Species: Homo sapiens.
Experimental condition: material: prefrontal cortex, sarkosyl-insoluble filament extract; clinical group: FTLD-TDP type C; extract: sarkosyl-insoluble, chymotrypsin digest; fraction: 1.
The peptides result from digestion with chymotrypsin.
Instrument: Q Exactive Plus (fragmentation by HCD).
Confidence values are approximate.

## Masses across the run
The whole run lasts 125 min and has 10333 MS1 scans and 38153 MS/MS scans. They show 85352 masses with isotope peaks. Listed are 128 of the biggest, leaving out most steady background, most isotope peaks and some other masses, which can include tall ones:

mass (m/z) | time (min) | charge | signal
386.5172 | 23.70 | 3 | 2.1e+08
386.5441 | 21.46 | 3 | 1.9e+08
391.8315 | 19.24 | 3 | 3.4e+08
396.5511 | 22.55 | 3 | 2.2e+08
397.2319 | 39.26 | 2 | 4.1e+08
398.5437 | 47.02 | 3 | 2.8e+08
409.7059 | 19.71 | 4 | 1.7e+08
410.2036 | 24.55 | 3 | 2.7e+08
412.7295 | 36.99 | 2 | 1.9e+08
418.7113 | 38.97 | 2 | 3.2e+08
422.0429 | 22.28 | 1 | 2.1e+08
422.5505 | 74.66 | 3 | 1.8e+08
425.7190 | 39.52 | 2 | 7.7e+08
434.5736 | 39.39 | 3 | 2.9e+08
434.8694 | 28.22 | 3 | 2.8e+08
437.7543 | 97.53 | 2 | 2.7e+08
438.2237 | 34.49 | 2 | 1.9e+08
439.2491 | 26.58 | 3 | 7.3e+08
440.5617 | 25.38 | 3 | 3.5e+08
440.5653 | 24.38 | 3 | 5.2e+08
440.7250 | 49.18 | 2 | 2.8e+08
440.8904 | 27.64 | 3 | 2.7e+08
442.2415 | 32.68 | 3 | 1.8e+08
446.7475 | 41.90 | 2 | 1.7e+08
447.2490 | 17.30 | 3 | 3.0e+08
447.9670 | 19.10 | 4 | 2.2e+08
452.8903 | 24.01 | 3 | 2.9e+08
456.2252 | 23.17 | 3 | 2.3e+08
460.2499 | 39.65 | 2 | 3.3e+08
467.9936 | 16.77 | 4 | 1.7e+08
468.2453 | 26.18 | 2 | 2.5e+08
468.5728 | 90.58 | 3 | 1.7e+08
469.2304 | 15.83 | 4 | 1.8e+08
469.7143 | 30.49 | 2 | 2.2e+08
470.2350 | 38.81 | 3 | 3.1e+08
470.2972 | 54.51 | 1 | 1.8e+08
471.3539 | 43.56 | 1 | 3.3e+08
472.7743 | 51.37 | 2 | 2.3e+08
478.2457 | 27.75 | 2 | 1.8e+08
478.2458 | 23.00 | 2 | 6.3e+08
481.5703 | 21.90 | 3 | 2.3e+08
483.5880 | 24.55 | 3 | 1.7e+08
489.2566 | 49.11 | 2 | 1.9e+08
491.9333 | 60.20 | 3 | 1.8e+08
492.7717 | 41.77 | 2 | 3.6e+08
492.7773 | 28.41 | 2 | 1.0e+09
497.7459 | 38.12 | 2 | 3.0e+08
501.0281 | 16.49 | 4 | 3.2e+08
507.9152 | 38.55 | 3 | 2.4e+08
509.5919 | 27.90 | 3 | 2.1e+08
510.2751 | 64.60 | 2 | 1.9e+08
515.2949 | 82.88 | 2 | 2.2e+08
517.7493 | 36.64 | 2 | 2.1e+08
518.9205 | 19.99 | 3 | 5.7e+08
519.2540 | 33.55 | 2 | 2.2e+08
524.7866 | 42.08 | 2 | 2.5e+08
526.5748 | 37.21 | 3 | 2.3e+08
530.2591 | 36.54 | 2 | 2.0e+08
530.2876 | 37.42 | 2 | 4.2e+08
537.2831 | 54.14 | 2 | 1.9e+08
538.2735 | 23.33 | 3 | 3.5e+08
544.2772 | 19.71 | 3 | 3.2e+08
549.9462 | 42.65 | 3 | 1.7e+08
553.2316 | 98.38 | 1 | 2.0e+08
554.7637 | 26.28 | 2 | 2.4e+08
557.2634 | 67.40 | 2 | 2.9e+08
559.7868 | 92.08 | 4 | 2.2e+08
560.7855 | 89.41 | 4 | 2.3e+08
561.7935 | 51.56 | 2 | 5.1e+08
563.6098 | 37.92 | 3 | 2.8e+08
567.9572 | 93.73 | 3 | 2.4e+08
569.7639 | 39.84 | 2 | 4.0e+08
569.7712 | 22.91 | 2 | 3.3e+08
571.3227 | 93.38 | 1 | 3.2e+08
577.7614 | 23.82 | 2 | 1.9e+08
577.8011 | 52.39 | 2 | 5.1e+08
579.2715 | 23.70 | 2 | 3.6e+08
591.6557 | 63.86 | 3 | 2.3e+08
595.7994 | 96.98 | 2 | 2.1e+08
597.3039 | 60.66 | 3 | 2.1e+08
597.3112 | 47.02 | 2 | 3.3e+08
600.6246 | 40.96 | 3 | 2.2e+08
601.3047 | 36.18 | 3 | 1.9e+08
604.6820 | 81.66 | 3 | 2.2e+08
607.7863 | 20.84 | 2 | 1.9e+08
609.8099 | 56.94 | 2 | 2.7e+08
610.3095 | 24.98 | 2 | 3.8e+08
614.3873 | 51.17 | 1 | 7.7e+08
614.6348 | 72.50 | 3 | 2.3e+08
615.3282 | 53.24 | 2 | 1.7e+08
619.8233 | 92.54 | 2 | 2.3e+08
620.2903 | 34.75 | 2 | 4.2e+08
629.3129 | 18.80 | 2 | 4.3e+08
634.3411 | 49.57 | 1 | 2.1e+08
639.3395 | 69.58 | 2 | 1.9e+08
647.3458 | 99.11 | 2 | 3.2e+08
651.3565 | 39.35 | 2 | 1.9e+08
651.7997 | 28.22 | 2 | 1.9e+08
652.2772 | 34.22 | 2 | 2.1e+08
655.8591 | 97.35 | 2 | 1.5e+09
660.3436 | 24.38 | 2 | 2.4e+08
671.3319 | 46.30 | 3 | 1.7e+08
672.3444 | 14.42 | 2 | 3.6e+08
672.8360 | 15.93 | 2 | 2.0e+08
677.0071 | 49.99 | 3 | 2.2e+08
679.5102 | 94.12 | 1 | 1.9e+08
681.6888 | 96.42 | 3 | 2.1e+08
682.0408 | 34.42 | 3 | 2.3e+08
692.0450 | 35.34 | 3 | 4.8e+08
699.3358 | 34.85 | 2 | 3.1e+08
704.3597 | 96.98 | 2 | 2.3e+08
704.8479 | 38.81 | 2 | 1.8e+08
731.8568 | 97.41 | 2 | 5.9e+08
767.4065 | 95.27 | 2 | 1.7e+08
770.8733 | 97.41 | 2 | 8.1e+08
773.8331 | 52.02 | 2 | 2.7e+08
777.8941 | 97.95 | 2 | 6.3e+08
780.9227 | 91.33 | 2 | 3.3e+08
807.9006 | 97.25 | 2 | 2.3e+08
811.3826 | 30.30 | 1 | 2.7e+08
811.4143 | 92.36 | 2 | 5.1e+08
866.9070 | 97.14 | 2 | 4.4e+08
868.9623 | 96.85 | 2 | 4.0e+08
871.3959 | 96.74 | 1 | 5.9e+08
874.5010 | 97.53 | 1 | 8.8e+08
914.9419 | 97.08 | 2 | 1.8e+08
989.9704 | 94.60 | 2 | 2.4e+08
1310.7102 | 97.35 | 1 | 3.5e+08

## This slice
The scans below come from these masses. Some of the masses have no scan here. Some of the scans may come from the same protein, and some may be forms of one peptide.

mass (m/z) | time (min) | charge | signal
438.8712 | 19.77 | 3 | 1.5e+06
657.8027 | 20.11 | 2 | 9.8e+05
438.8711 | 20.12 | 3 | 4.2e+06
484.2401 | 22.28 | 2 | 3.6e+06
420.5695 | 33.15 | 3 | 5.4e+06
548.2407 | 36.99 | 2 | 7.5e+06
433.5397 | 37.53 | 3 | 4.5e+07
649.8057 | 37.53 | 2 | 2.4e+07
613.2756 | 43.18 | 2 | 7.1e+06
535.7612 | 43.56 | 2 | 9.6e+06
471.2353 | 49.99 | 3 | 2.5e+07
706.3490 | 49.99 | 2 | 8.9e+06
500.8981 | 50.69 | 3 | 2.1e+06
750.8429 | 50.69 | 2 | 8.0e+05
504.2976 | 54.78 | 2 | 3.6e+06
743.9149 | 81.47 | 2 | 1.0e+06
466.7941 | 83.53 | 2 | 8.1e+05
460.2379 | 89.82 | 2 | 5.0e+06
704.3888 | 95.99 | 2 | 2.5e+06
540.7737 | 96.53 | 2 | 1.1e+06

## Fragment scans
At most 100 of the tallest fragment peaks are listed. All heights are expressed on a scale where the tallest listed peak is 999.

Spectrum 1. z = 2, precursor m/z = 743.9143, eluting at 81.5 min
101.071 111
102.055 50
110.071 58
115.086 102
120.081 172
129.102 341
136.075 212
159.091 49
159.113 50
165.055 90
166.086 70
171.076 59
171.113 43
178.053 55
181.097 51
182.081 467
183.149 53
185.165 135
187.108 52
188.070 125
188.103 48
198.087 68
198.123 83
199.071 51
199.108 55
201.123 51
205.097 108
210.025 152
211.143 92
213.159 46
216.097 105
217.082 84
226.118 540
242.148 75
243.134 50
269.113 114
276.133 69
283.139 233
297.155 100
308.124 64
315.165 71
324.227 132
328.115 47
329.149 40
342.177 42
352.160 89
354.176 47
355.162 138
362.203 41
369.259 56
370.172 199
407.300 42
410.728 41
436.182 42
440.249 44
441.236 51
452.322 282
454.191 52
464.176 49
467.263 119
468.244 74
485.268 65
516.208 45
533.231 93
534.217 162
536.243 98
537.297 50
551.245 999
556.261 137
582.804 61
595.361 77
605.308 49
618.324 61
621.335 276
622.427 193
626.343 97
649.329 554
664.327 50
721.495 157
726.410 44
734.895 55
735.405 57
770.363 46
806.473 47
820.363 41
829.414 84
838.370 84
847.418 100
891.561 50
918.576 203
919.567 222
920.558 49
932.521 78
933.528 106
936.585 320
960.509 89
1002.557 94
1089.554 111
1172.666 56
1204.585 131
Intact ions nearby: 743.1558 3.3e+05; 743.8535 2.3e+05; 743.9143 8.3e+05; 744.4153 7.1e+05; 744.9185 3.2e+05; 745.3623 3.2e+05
Interpreted peaks:
a1	101.071
imm Y	136.075
y1	182.081
a2	188.103
b2-18	198.087
b2-17	199.071
b2	216.097
y2	269.113
internal PQG	283.139
b3-18	297.155
y3-18	308.124
b3	315.165
internal PII	324.227
b4-18	354.176
b4-17	355.162
internal PQGS	370.172
y4-18	436.182
internal LKPI	452.322
y4	454.191
b5-18	467.263
b5-17	468.244
b5	485.268
y5-18	533.231
y5-17	534.217
y5	551.245
b6-18	595.361
y6	664.327
prec-17^2+	735.405
b8-17	806.473
b9-18	918.576
b9-17	919.567
b9	936.585
y9	1002.557
y11	1172.666
Candidate sequences:
- QSVGLKPIIPQGSY (prob. 0.99)

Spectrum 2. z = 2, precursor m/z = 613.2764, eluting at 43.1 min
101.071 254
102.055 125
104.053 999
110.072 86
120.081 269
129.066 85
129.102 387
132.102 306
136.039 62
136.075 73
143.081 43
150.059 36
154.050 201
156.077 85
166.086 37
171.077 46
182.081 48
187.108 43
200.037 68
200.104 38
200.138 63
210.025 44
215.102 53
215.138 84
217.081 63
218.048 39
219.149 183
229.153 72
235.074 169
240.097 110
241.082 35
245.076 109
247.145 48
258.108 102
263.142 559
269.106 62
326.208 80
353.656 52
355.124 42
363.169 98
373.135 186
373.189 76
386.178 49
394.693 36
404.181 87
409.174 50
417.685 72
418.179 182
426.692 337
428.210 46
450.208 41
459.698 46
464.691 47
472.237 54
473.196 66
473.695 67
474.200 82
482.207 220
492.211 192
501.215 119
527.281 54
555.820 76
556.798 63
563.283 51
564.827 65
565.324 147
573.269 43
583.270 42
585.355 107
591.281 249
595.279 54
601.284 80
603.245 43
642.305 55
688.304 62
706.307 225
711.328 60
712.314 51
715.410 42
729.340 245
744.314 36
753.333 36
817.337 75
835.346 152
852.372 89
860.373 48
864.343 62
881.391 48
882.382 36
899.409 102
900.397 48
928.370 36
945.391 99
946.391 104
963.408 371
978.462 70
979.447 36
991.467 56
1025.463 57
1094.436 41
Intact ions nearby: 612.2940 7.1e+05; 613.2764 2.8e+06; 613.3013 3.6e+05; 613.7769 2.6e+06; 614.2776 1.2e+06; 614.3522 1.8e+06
Interpreted peaks: no ion series assigned
Candidate sequences: no reliable match

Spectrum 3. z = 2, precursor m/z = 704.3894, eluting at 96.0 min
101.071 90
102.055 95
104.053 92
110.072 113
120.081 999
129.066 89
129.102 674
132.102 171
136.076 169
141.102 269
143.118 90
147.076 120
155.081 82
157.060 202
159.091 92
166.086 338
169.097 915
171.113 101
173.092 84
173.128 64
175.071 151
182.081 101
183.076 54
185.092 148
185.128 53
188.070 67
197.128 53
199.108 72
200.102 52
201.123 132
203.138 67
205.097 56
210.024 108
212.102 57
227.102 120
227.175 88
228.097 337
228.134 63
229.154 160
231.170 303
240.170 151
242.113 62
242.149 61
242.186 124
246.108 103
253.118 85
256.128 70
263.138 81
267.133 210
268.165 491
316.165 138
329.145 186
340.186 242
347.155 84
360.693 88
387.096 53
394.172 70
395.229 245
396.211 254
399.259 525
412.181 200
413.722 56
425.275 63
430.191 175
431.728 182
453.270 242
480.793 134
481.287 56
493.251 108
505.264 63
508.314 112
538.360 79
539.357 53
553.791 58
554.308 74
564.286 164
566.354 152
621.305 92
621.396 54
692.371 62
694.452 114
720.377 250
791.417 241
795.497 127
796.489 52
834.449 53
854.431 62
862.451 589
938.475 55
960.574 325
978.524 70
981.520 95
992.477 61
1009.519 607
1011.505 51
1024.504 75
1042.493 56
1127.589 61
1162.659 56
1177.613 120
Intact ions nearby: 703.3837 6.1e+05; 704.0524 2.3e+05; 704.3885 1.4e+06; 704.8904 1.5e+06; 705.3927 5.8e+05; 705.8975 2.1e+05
Interpreted peaks:
imm H	110.072
imm F	120.081
y1	132.102
internal AGV	228.134
y2	231.170
internal LAG	242.149
internal PAV	268.165
internal AFP	316.165
b8^2+	360.693
b9^2+	396.211
y4	399.259
b10^2+	431.728
b5	493.251
b11^2+	505.264
b12^2+	553.791
b6	564.286
b7	621.305
b8	720.377
b9	791.417
b10	862.451
a11	981.520
b11	1009.519
b13	1177.613
Candidate sequences:
- GHANLAGVAAFPAVL (prob. 0.99)

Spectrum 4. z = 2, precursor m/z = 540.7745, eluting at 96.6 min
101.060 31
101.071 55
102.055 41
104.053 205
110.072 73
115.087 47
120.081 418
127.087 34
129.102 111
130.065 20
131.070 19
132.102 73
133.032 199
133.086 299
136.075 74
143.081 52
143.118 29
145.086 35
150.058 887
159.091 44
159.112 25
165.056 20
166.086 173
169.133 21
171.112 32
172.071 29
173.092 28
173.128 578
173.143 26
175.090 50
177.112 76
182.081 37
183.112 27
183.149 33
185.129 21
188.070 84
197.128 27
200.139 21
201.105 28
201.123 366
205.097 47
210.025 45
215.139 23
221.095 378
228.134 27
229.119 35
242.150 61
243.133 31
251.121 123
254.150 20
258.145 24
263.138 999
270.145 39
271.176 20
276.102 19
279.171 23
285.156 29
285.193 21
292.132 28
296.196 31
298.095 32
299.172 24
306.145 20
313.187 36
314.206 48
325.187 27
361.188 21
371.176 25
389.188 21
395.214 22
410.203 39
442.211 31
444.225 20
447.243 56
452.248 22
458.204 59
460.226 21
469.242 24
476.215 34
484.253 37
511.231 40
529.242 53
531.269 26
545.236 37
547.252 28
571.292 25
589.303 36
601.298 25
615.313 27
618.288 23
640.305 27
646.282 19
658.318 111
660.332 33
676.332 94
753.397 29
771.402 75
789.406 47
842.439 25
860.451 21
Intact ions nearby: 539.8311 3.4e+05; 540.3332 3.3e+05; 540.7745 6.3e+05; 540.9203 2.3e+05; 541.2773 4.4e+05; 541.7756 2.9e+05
Interpreted peaks:
imm M	104.053
y1	150.058
a2	173.128
b2-18	183.112
b2	201.123
y2	221.095
internal GLA	242.150
internal SMG	276.102
y3	292.132
b3-18	296.196
internal GLAA	313.187
b3	314.206
b6-18	601.298
b7-18	658.318
b7	676.332
b8-18	771.402
b9-18	842.439
b9	860.451
Candidate sequences:
- TVLSSMGLAAM (prob. 0.99)

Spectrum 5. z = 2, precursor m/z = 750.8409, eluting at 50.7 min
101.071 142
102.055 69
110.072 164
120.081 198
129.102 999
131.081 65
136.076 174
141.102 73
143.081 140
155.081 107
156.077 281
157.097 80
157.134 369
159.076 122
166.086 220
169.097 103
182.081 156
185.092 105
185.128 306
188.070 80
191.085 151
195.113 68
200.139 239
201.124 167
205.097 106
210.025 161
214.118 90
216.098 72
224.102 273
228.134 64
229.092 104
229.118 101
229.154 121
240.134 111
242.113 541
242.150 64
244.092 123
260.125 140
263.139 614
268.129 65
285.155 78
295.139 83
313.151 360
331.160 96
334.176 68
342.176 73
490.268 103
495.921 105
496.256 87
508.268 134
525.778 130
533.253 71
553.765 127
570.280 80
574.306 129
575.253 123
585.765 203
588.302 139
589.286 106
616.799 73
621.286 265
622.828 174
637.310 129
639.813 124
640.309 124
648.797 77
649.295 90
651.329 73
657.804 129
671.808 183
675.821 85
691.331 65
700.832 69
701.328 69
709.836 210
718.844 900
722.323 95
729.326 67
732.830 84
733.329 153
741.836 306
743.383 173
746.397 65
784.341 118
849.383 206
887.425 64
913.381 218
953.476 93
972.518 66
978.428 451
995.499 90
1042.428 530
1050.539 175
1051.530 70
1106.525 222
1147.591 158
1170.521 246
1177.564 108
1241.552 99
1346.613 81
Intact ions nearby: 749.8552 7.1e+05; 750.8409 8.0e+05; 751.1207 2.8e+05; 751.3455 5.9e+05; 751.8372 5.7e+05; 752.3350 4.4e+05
Interpreted peaks:
imm E	102.055
imm F	120.081
a2	131.081
b2	159.076
y1	205.097
b3-18	242.113
b3	260.125
b4-18	313.151
b4	331.160
y3	508.268
y8-64^2+	553.765
b6-18	570.280
b10^2+	575.253
y8^2+	585.765
b6	588.302
y9-64^2+	589.286
y9^2+	621.286
y4	637.310
b11^2+	648.797
b11^2+ isotope	649.295
y10^2+	671.808
prec-64^2+	718.844
y11^2+	722.323
prec-18^2+	741.836
y5	784.341
y6-64	849.383
y6	913.381
y7-64	978.428
y7	1042.428
y8-64	1106.525
y8	1170.521
y9-64	1177.564
y9	1241.552
Candidate sequences:
- GTTAKEEM(ox)ERFW (prob. 0.99)

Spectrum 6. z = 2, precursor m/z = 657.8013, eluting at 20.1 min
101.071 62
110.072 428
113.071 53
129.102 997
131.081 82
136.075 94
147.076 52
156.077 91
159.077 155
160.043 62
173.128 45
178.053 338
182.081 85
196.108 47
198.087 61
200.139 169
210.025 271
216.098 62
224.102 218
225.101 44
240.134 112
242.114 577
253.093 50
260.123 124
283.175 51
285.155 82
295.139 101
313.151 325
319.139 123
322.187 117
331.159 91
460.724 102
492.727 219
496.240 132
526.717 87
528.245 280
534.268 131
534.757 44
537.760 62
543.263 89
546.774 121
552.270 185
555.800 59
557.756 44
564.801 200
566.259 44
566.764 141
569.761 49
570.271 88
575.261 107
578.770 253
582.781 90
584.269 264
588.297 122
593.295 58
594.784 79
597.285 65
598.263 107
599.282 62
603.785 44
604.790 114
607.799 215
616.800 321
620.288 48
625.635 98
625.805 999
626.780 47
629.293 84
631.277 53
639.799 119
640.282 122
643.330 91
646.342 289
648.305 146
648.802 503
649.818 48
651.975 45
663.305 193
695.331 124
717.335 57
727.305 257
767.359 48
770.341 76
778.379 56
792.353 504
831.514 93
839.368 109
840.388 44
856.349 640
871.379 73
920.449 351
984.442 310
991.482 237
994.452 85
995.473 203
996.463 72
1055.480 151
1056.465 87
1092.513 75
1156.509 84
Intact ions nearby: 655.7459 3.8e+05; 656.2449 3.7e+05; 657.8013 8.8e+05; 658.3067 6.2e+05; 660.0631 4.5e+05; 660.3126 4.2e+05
Relative to scan 5, the neutral mass is about 186.08 Da lighter. Recurring here: that scan's b2, b3, b4, b6 and b10^2+. Moved by the same mass: scan 5's y3 to 322.187 (y2 here), y5 to 598.263 (y4 here), y6 to 727.305 (y5 here), y7 to 856.349 (y6 here), y8 to 984.442 (y7 here).
Interpreted peaks:
a2	131.081
b2	159.077
b3-18	242.114
b3	260.123
b4-18	313.151
y2	322.187
b4	331.159
y7-64^2+	460.724
y7^2+	492.727
y8^2+	528.245
y4-64	534.268
b10-18^2+	566.259
y9-18^2+	569.761
b10^2+	575.261
y9^2+	578.770
b6	588.297
y4	598.263
y10-18^2+	620.288
prec-64^2+	625.805
y10^2+	629.293
prec-18^2+	648.802
y5-64	663.305
b7	717.335
y5	727.305
y6-64	792.353
y6	856.349
y7-64	920.449
y7	984.442
y8-64	991.482
y8	1055.480
Candidate sequences:
- GTTAKEEM(ox)ERF (prob. 0.99)

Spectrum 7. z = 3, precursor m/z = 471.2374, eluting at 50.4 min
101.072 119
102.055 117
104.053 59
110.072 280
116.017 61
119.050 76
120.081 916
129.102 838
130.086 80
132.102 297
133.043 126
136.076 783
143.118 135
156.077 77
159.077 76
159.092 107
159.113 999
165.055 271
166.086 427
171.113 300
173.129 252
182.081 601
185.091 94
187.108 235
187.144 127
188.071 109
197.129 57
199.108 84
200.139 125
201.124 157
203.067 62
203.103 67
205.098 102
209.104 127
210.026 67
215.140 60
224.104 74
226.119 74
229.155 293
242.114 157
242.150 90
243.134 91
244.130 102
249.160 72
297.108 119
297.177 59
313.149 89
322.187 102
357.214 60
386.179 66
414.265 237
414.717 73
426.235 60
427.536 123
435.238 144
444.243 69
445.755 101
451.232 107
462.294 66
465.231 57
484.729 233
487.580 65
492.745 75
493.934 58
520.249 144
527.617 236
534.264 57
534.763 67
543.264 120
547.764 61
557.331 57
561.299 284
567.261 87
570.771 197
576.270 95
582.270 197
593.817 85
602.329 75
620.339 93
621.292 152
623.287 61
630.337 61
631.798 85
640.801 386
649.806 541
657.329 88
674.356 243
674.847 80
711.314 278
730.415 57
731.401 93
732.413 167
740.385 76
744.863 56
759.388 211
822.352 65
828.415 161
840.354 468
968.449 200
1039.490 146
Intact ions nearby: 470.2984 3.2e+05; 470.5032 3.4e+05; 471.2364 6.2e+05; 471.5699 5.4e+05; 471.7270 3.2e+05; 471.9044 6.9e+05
Interpreted peaks:
imm E	102.055
imm M	104.053
imm F	120.081
a2	143.118
y1	166.086
b2	171.113
y3^2+	226.119
y2	322.187
b5-18	426.235
b5	444.243
y3	451.232
prec-18^3+	465.231
y7^2+	484.729
y8^2+	520.249
y9^2+	570.771
y4	582.270
y10^2+	621.292
y11-18^2+	640.801
y11^2+	649.806
y5	711.314
y6-18	822.352
y6	840.354
y7	968.449
y8	1039.490
Candidate sequences:
- LGTTAKEEMERF (prob. 0.90)

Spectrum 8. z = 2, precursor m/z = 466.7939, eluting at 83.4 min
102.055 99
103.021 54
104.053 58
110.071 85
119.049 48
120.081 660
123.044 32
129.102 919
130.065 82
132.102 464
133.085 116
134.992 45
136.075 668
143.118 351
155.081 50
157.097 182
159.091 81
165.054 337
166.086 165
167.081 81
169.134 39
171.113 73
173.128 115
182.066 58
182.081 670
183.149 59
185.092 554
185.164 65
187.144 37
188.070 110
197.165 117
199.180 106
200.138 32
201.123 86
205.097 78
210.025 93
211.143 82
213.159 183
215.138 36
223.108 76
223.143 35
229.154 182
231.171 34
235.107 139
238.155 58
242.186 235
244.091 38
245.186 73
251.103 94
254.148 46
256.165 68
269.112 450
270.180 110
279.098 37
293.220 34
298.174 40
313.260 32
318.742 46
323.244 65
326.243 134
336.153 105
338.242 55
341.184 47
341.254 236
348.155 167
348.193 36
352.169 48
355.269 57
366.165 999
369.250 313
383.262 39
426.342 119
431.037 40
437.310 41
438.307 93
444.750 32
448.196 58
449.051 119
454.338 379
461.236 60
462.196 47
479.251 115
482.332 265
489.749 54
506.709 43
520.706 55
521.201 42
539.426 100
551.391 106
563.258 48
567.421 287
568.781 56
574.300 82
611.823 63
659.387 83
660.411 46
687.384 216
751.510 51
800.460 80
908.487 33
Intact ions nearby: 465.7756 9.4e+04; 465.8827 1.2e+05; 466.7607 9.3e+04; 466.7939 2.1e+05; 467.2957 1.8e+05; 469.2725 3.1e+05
Interpreted peaks:
imm Y	136.075
y1	182.081
b2	242.186
y2-18	251.103
y2	269.112
internal IPS	298.174
a3	313.260
b3-18	323.244
internal VLI	326.243
b3	341.254
y3-18	348.155
y3	366.165
a4	426.342
b4-17	437.310
b4	454.338
y4-18	461.236
y4	479.251
a5	539.426
b5	567.421
b7	751.510
Candidate sequences:
- LKVLIPSY (prob. 0.99)

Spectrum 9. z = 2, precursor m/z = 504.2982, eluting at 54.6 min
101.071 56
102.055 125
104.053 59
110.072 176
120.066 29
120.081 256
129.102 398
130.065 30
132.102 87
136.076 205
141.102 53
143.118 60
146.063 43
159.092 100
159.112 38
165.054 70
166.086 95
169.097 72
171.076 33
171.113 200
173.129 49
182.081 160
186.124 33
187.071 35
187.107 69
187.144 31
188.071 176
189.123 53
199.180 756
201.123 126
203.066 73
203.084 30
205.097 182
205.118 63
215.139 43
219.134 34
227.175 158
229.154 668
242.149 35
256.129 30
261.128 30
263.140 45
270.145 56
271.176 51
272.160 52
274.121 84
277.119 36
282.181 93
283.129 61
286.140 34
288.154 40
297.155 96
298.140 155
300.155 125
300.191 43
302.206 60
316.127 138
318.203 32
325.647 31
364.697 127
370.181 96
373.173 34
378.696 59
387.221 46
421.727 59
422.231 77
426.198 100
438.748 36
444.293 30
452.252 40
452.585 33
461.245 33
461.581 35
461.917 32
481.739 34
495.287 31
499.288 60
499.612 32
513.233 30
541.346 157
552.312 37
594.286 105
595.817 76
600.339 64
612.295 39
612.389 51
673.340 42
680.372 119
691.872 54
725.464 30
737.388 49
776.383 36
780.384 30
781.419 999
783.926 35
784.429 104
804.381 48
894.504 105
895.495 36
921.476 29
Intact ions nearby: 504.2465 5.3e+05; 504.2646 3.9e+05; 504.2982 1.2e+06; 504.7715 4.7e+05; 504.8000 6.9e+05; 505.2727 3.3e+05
Interpreted peaks:
imm Q	101.071
imm Y	136.076
y1	182.081
a2	199.180
b2	227.175
y2	283.129
y7-18^2+	438.748
prec-18^2+	495.287
y4	552.312
y5	680.372
b6	725.464
y6	781.419
y7	894.504
Candidate sequences:
- LITQRITY (prob. 0.99)

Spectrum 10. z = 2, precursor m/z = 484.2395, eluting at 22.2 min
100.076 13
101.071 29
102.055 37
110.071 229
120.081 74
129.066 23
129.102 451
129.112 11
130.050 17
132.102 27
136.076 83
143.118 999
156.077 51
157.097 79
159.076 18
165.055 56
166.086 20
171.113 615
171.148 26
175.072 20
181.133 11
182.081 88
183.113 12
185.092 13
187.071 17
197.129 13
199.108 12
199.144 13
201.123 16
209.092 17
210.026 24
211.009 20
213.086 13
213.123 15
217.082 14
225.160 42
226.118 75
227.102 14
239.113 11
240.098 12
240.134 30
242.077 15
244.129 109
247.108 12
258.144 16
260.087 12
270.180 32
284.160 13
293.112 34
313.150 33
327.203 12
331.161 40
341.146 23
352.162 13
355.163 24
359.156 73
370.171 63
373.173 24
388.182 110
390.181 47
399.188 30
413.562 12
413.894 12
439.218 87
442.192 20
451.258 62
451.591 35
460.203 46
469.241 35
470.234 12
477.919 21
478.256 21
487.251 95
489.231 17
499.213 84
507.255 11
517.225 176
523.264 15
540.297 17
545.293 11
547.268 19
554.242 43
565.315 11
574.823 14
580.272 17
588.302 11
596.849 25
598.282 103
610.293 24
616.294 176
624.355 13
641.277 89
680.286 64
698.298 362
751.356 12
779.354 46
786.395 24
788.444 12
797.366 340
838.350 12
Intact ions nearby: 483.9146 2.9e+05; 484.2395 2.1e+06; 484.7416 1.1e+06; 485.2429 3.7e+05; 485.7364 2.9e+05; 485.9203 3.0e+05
Interpreted peaks:
imm E	102.055
internal VG-28	129.102
imm Y	136.076
a2	143.118
internal VG	157.097
b2	171.113
internal VV-28	171.148
y1	182.081
internal VV	199.144
internal KE-18	240.134
internal GSD-18	242.077
internal DK	244.129
internal KE	258.144
internal GSD	260.087
b3	270.180
y2-18	293.112
internal SDK-18	313.150
b4	327.203
internal SDK	331.161
internal DKE-18	355.163
internal VGSD	359.156
internal DKE	373.173
internal GSDK	388.182
y7-18^2+	390.181
y7^2+	399.188
y3	439.218
internal SDKE	460.203
y4	554.242
y5	641.277
y6-18	680.286
y6	698.298
y7-18	779.354
b8	786.395
y7	797.366
Candidate sequences:
- AVVGSDKEY (prob. 0.99)

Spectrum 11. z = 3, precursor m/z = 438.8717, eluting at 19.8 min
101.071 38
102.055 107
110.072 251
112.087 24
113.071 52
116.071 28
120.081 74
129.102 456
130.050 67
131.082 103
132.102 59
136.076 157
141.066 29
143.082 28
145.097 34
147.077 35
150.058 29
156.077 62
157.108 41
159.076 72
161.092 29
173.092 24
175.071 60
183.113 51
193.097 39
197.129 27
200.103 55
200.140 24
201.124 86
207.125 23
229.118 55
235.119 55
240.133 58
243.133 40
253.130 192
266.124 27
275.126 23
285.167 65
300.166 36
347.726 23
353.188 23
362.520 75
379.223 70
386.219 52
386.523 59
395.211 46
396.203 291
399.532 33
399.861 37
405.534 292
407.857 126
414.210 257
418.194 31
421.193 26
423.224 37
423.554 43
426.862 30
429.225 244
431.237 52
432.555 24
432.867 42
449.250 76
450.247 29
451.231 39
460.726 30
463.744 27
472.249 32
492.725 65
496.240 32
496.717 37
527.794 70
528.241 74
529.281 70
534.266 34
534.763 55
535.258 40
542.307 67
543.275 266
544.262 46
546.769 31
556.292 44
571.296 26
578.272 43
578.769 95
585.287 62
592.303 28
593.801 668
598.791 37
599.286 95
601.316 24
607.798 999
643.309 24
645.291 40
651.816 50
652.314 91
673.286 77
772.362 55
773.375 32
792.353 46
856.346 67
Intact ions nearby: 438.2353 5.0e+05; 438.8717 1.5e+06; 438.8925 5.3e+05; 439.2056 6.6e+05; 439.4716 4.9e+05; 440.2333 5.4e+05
Same neutral mass as scan 6, in a different charge state and at about the same time. Recurring here: scan 6's b2, y6, y7^2+, y8^2+ and y9^2+.
Interpreted peaks:
imm E	102.055
imm R-17	112.087
imm F	120.081
a2	131.082
b2-18	141.066
b2	159.076
prec-18^3+	432.867
y3	451.231
y7-64^2+	460.726
y7^2+	492.725
y8^2+	528.241
y4-64	534.266
y9-64^2+	546.769
y9^2+	578.769
y6-64	792.353
y6	856.346
Candidate sequences:
- GTTAKEEM(ox)ERF (prob. 0.90)

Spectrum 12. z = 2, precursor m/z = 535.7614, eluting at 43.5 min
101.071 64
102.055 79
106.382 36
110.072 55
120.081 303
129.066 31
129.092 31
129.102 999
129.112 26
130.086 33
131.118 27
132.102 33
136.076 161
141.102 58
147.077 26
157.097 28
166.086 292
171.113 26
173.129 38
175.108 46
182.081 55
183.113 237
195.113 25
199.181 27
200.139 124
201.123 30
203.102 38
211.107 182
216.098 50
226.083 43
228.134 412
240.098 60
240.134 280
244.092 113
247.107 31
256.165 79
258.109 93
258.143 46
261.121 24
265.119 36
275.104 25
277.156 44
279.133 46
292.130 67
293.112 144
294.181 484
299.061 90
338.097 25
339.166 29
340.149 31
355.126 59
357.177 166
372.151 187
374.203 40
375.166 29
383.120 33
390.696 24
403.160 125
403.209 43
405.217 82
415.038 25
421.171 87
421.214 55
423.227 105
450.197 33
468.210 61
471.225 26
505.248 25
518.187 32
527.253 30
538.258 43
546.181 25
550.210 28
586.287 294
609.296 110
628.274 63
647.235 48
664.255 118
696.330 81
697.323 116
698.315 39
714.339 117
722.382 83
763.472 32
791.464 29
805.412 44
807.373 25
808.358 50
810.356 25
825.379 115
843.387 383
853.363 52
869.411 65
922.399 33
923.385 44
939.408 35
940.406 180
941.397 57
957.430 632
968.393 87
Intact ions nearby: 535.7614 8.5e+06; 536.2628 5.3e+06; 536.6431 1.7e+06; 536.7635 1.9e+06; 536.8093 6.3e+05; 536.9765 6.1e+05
Interpreted peaks:
imm Q	101.071
imm E	102.055
imm F	120.081
imm Y	136.076
y1	166.086
a2	200.139
b2-17	211.107
internal NE-28	216.098
internal NE-18	226.083
b2	228.134
internal EQ-18	240.098
internal EK-18	240.134
internal NE	244.092
internal EQ	258.109
internal EK	258.143
internal YE-28	265.119
internal YE-18	275.104
y2-17	277.156
internal QY	292.130
internal YE	293.112
y2	294.181
b3-18	339.166
b3-17	340.149
b3	357.177
internal NEQ	372.151
internal EQY-18	403.160
y3-18	405.217
internal EQY	421.171
y3	423.227
b4-17	468.210
prec-17^2+	527.253
internal EQYE	550.210
y4	586.287
y5-18	696.330
y5-17	697.323
y5	714.339
y6-18	825.379
y6	843.387
y7-17	940.406
y7	957.430
Candidate sequences:
- INEQYEKF (prob. 0.99)

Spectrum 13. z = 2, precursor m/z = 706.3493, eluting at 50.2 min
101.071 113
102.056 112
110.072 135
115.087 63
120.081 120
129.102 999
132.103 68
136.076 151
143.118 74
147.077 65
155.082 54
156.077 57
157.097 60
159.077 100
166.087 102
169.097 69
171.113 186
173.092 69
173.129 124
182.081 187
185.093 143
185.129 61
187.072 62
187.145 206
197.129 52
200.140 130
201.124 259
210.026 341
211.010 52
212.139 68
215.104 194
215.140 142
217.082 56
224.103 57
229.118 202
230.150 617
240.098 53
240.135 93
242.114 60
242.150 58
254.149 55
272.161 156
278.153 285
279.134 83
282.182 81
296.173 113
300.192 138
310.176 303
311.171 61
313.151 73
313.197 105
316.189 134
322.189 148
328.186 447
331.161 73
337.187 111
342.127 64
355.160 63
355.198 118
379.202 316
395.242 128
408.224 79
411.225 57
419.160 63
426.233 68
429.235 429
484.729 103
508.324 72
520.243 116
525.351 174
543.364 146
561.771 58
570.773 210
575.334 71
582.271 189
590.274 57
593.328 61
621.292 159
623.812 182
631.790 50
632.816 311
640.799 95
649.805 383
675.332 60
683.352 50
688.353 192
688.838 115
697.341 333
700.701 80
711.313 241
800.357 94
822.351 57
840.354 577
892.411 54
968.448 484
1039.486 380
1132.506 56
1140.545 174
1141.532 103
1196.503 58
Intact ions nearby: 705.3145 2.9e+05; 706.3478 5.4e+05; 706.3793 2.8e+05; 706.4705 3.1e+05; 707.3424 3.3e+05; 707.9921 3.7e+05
Same neutral mass as scan 7, at another charge and at about the same time. Recurring here: scan 7's y6, y7, y7^2+, y8, y8^2+, y9^2+, y10^2+ and y11^2+.
Interpreted peaks:
imm E	102.056
imm F	120.081
a2	143.118
y1	166.087
b2	171.113
b3-18	254.149
b3	272.161
y2	322.189
internal GTTA	331.161
b4-18	355.198
b5-18	426.233
y7^2+	484.729
y8^2+	520.243
y9-18^2+	561.771
y9^2+	570.773
y4	582.271
y10^2+	621.292
b11^2+	623.812
y11-18^2+	640.799
y11^2+	649.805
prec-18^2+	697.341
y5	711.313
y6-18	822.351
y6	840.354
y7	968.448
y8	1039.486
y9	1140.545
Candidate sequences:
- LGTTAKEEMERF (prob. 0.99)

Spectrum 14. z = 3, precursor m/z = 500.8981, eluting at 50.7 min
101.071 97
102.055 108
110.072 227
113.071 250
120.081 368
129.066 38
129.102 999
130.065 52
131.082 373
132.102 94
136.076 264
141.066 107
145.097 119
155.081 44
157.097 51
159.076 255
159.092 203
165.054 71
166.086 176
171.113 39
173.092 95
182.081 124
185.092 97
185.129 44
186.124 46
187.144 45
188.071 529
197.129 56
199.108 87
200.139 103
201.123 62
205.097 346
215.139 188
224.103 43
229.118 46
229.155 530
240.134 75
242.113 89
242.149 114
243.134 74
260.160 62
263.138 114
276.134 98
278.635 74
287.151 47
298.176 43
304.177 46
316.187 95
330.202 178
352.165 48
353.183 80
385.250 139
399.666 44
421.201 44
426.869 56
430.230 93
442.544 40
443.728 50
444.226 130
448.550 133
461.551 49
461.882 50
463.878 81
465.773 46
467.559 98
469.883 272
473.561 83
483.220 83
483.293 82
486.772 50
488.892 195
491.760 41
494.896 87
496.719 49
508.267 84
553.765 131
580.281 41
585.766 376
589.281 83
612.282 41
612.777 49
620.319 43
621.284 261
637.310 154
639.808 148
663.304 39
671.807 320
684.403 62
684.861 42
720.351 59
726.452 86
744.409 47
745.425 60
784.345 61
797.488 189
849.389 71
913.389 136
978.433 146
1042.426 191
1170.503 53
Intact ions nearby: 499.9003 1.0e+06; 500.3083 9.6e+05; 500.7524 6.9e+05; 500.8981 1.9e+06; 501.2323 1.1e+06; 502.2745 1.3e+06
The same neutral mass as scan 5, in a different charge state and at about the same time. Shared peaks include scan 5's y3, y4, y5, y6, y7, y8^2+, y9^2+ and y10^2+.
Interpreted peaks:
imm E	102.055
imm F	120.081
a2	131.082
b2-18	141.066
b2	159.076
imm W	159.092
y1	205.097
b3-18	242.113
y2	352.165
internal TAKE	430.230
prec-18^3+	494.896
y3	508.267
y8-64^2+	553.765
y8^2+	585.766
y9-64^2+	589.281
y9-18^2+	612.282
y9-17^2+	612.777
y9^2+	621.284
y4	637.310
y10-64^2+	639.808
y10^2+	671.807
y5-64	720.351
y5	784.345
y6-64	849.389
y6	913.389
y7-64	978.433
y7	1042.426
Candidate sequences:
- GTTAKEEM(ox)ERFW (prob. 0.99)

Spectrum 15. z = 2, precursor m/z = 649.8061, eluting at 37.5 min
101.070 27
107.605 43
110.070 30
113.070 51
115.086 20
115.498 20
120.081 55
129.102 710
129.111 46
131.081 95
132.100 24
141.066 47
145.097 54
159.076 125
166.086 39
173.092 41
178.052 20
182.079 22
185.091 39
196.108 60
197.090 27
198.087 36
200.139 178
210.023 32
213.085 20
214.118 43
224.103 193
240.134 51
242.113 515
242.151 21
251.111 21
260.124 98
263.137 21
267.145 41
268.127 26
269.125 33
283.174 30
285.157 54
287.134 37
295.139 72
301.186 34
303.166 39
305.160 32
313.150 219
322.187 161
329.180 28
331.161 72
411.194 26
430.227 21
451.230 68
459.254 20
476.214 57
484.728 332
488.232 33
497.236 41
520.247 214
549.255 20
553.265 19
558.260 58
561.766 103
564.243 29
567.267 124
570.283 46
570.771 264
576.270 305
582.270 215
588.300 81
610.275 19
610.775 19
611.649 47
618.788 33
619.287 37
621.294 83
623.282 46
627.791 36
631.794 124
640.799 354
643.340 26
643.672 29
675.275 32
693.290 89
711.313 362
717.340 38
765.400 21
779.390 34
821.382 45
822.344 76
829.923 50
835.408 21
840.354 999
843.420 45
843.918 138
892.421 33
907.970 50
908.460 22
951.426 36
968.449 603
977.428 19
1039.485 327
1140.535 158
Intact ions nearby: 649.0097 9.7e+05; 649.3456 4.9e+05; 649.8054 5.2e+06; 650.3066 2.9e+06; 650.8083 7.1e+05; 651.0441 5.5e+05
Compared with scan 6, the neutral mass is about 15.99 Da lighter. Recurring here: that scan's b2, b3, b4, b6, b7 and y2. Shifted by that mass, divided by the ion's charge: that scan's b10^2+ to 567.267, y4 to 582.270, y5 to 711.313, y6 to 840.354, y7 to 968.449.
Interpreted peaks:
imm F	120.081
a2	131.081
b2-18	141.066
internal TA-28	145.097
b2	159.076
y1	166.086
internal TA	173.092
internal AK	200.139
b3-18	242.113
b3	260.124
internal TAK-18	283.174
internal TAK	301.186
a4	303.166
y2-17	305.160
b4-18	313.150
y2	322.187
internal AKE	329.180
b4	331.161
internal TAKE	430.227
y3	451.230
b5	459.254
y7-17^2+	476.214
y7^2+	484.728
y8^2+	520.247
b10-18^2+	558.260
y9-18^2+	561.766
b10^2+	567.267
b6-18	570.283
y9^2+	570.771
y4	582.270
b6	588.300
y10^2+	621.294
prec-18^2+	640.799
y5	711.313
b7	717.340
y6-18	822.344
y6	840.354
y7-17	951.426
y7	968.449
b9	977.428
y8	1039.485
y9	1140.535
Candidate sequences:
- GTTAKEEMERF (prob. 0.99)

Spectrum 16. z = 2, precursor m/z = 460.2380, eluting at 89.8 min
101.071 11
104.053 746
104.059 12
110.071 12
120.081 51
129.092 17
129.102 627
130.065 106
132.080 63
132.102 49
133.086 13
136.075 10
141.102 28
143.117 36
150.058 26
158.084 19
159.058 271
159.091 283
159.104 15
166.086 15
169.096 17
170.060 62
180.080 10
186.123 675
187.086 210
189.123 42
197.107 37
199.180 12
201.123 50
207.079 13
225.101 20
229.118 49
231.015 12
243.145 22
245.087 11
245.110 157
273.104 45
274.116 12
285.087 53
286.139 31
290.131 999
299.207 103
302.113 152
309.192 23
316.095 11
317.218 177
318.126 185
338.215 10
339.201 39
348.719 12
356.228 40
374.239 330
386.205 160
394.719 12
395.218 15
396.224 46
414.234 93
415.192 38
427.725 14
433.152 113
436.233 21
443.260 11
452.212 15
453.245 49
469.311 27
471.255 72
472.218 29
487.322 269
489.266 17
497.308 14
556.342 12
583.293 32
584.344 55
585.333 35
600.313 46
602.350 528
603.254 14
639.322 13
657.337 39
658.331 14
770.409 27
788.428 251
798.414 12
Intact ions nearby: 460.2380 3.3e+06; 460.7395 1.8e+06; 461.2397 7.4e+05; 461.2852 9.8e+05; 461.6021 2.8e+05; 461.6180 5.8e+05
Interpreted peaks:
imm M	104.053
y1	132.102
imm W	159.091
internal GK	186.123
y2	189.123
internal DL-28	201.123
internal DL	229.118
internal GKG	243.145
internal WD-28	274.116
internal DLG	286.139
a2	290.131
y3-18	299.207
internal WD	302.113
y3	317.218
b2	318.126
y4-18	356.228
y4	374.239
y7-17^2+	386.205
y7^2+	394.719
internal DLGK	414.234
b3	433.152
internal WDLG	472.218
y5	487.322
y6-18	584.344
y6	602.350
b5	603.254
y7	788.428
Candidate sequences:
- MWDLGKGL (prob. 0.99)

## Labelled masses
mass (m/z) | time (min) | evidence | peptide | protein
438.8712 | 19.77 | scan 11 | GTTAKEEM(ox)ERF | SDHC
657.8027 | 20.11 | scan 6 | GTTAKEEM(ox)ERF | SDHC
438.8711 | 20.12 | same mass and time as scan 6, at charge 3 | GTTAKEEM(ox)ERF | SDHC
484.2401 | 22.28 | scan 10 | AVVGSDKEY | SEPTIN3
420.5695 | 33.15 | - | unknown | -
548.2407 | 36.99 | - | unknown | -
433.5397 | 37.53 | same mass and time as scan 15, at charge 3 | GTTAKEEMERF | SDHC
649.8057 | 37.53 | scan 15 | GTTAKEEMERF | SDHC
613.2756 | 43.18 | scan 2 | unknown | -
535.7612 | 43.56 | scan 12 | INEQYEKF | SEPTIN3
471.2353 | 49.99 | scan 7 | LGTTAKEEMERF | SDHC
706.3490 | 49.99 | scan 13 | LGTTAKEEMERF | SDHC
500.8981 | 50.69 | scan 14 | GTTAKEEM(ox)ERFW | SDHC
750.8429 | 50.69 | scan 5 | GTTAKEEM(ox)ERFW | SDHC
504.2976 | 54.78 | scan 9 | LITQRITY | NOVA1
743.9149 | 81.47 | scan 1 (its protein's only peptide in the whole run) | QSVGLKPIIPQGSY | KYAT1 (rests on one peptide)
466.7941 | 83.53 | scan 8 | LKVLIPSY | NOVA1 (or a close relative)
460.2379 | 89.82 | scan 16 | MWDLGKGL | SDHC
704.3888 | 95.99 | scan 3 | GHANLAGVAAFPAVL | NOVA1
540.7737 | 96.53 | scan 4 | TVLSSMGLAAM | SDHC

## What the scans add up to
- Scans 3, 8 and 9: 3 peptides of RNA-binding protein Nova-1 (NOVA1, P51513). These scans cover residues 52-59, 290-304 and 487-494 of its 507 residues. 1 of the peptides could also come from a close relative.
- Scans 4, 5, 6, 7, 11, 13, 14, 15 and 16: 5 peptides of Succinate dehydrogenase cytochrome b560 subunit, mitochondrial (SDHC, Q99643). These scans cover residues 30-42, 136-143 and 159-169 of its 169 residues.
- Scans 10 and 12: 2 peptides of Neuronal-specific septin-3 (SEPTIN3, Q9UH03). These scans cover residues 146-153 and 262-270 of its 358 residues.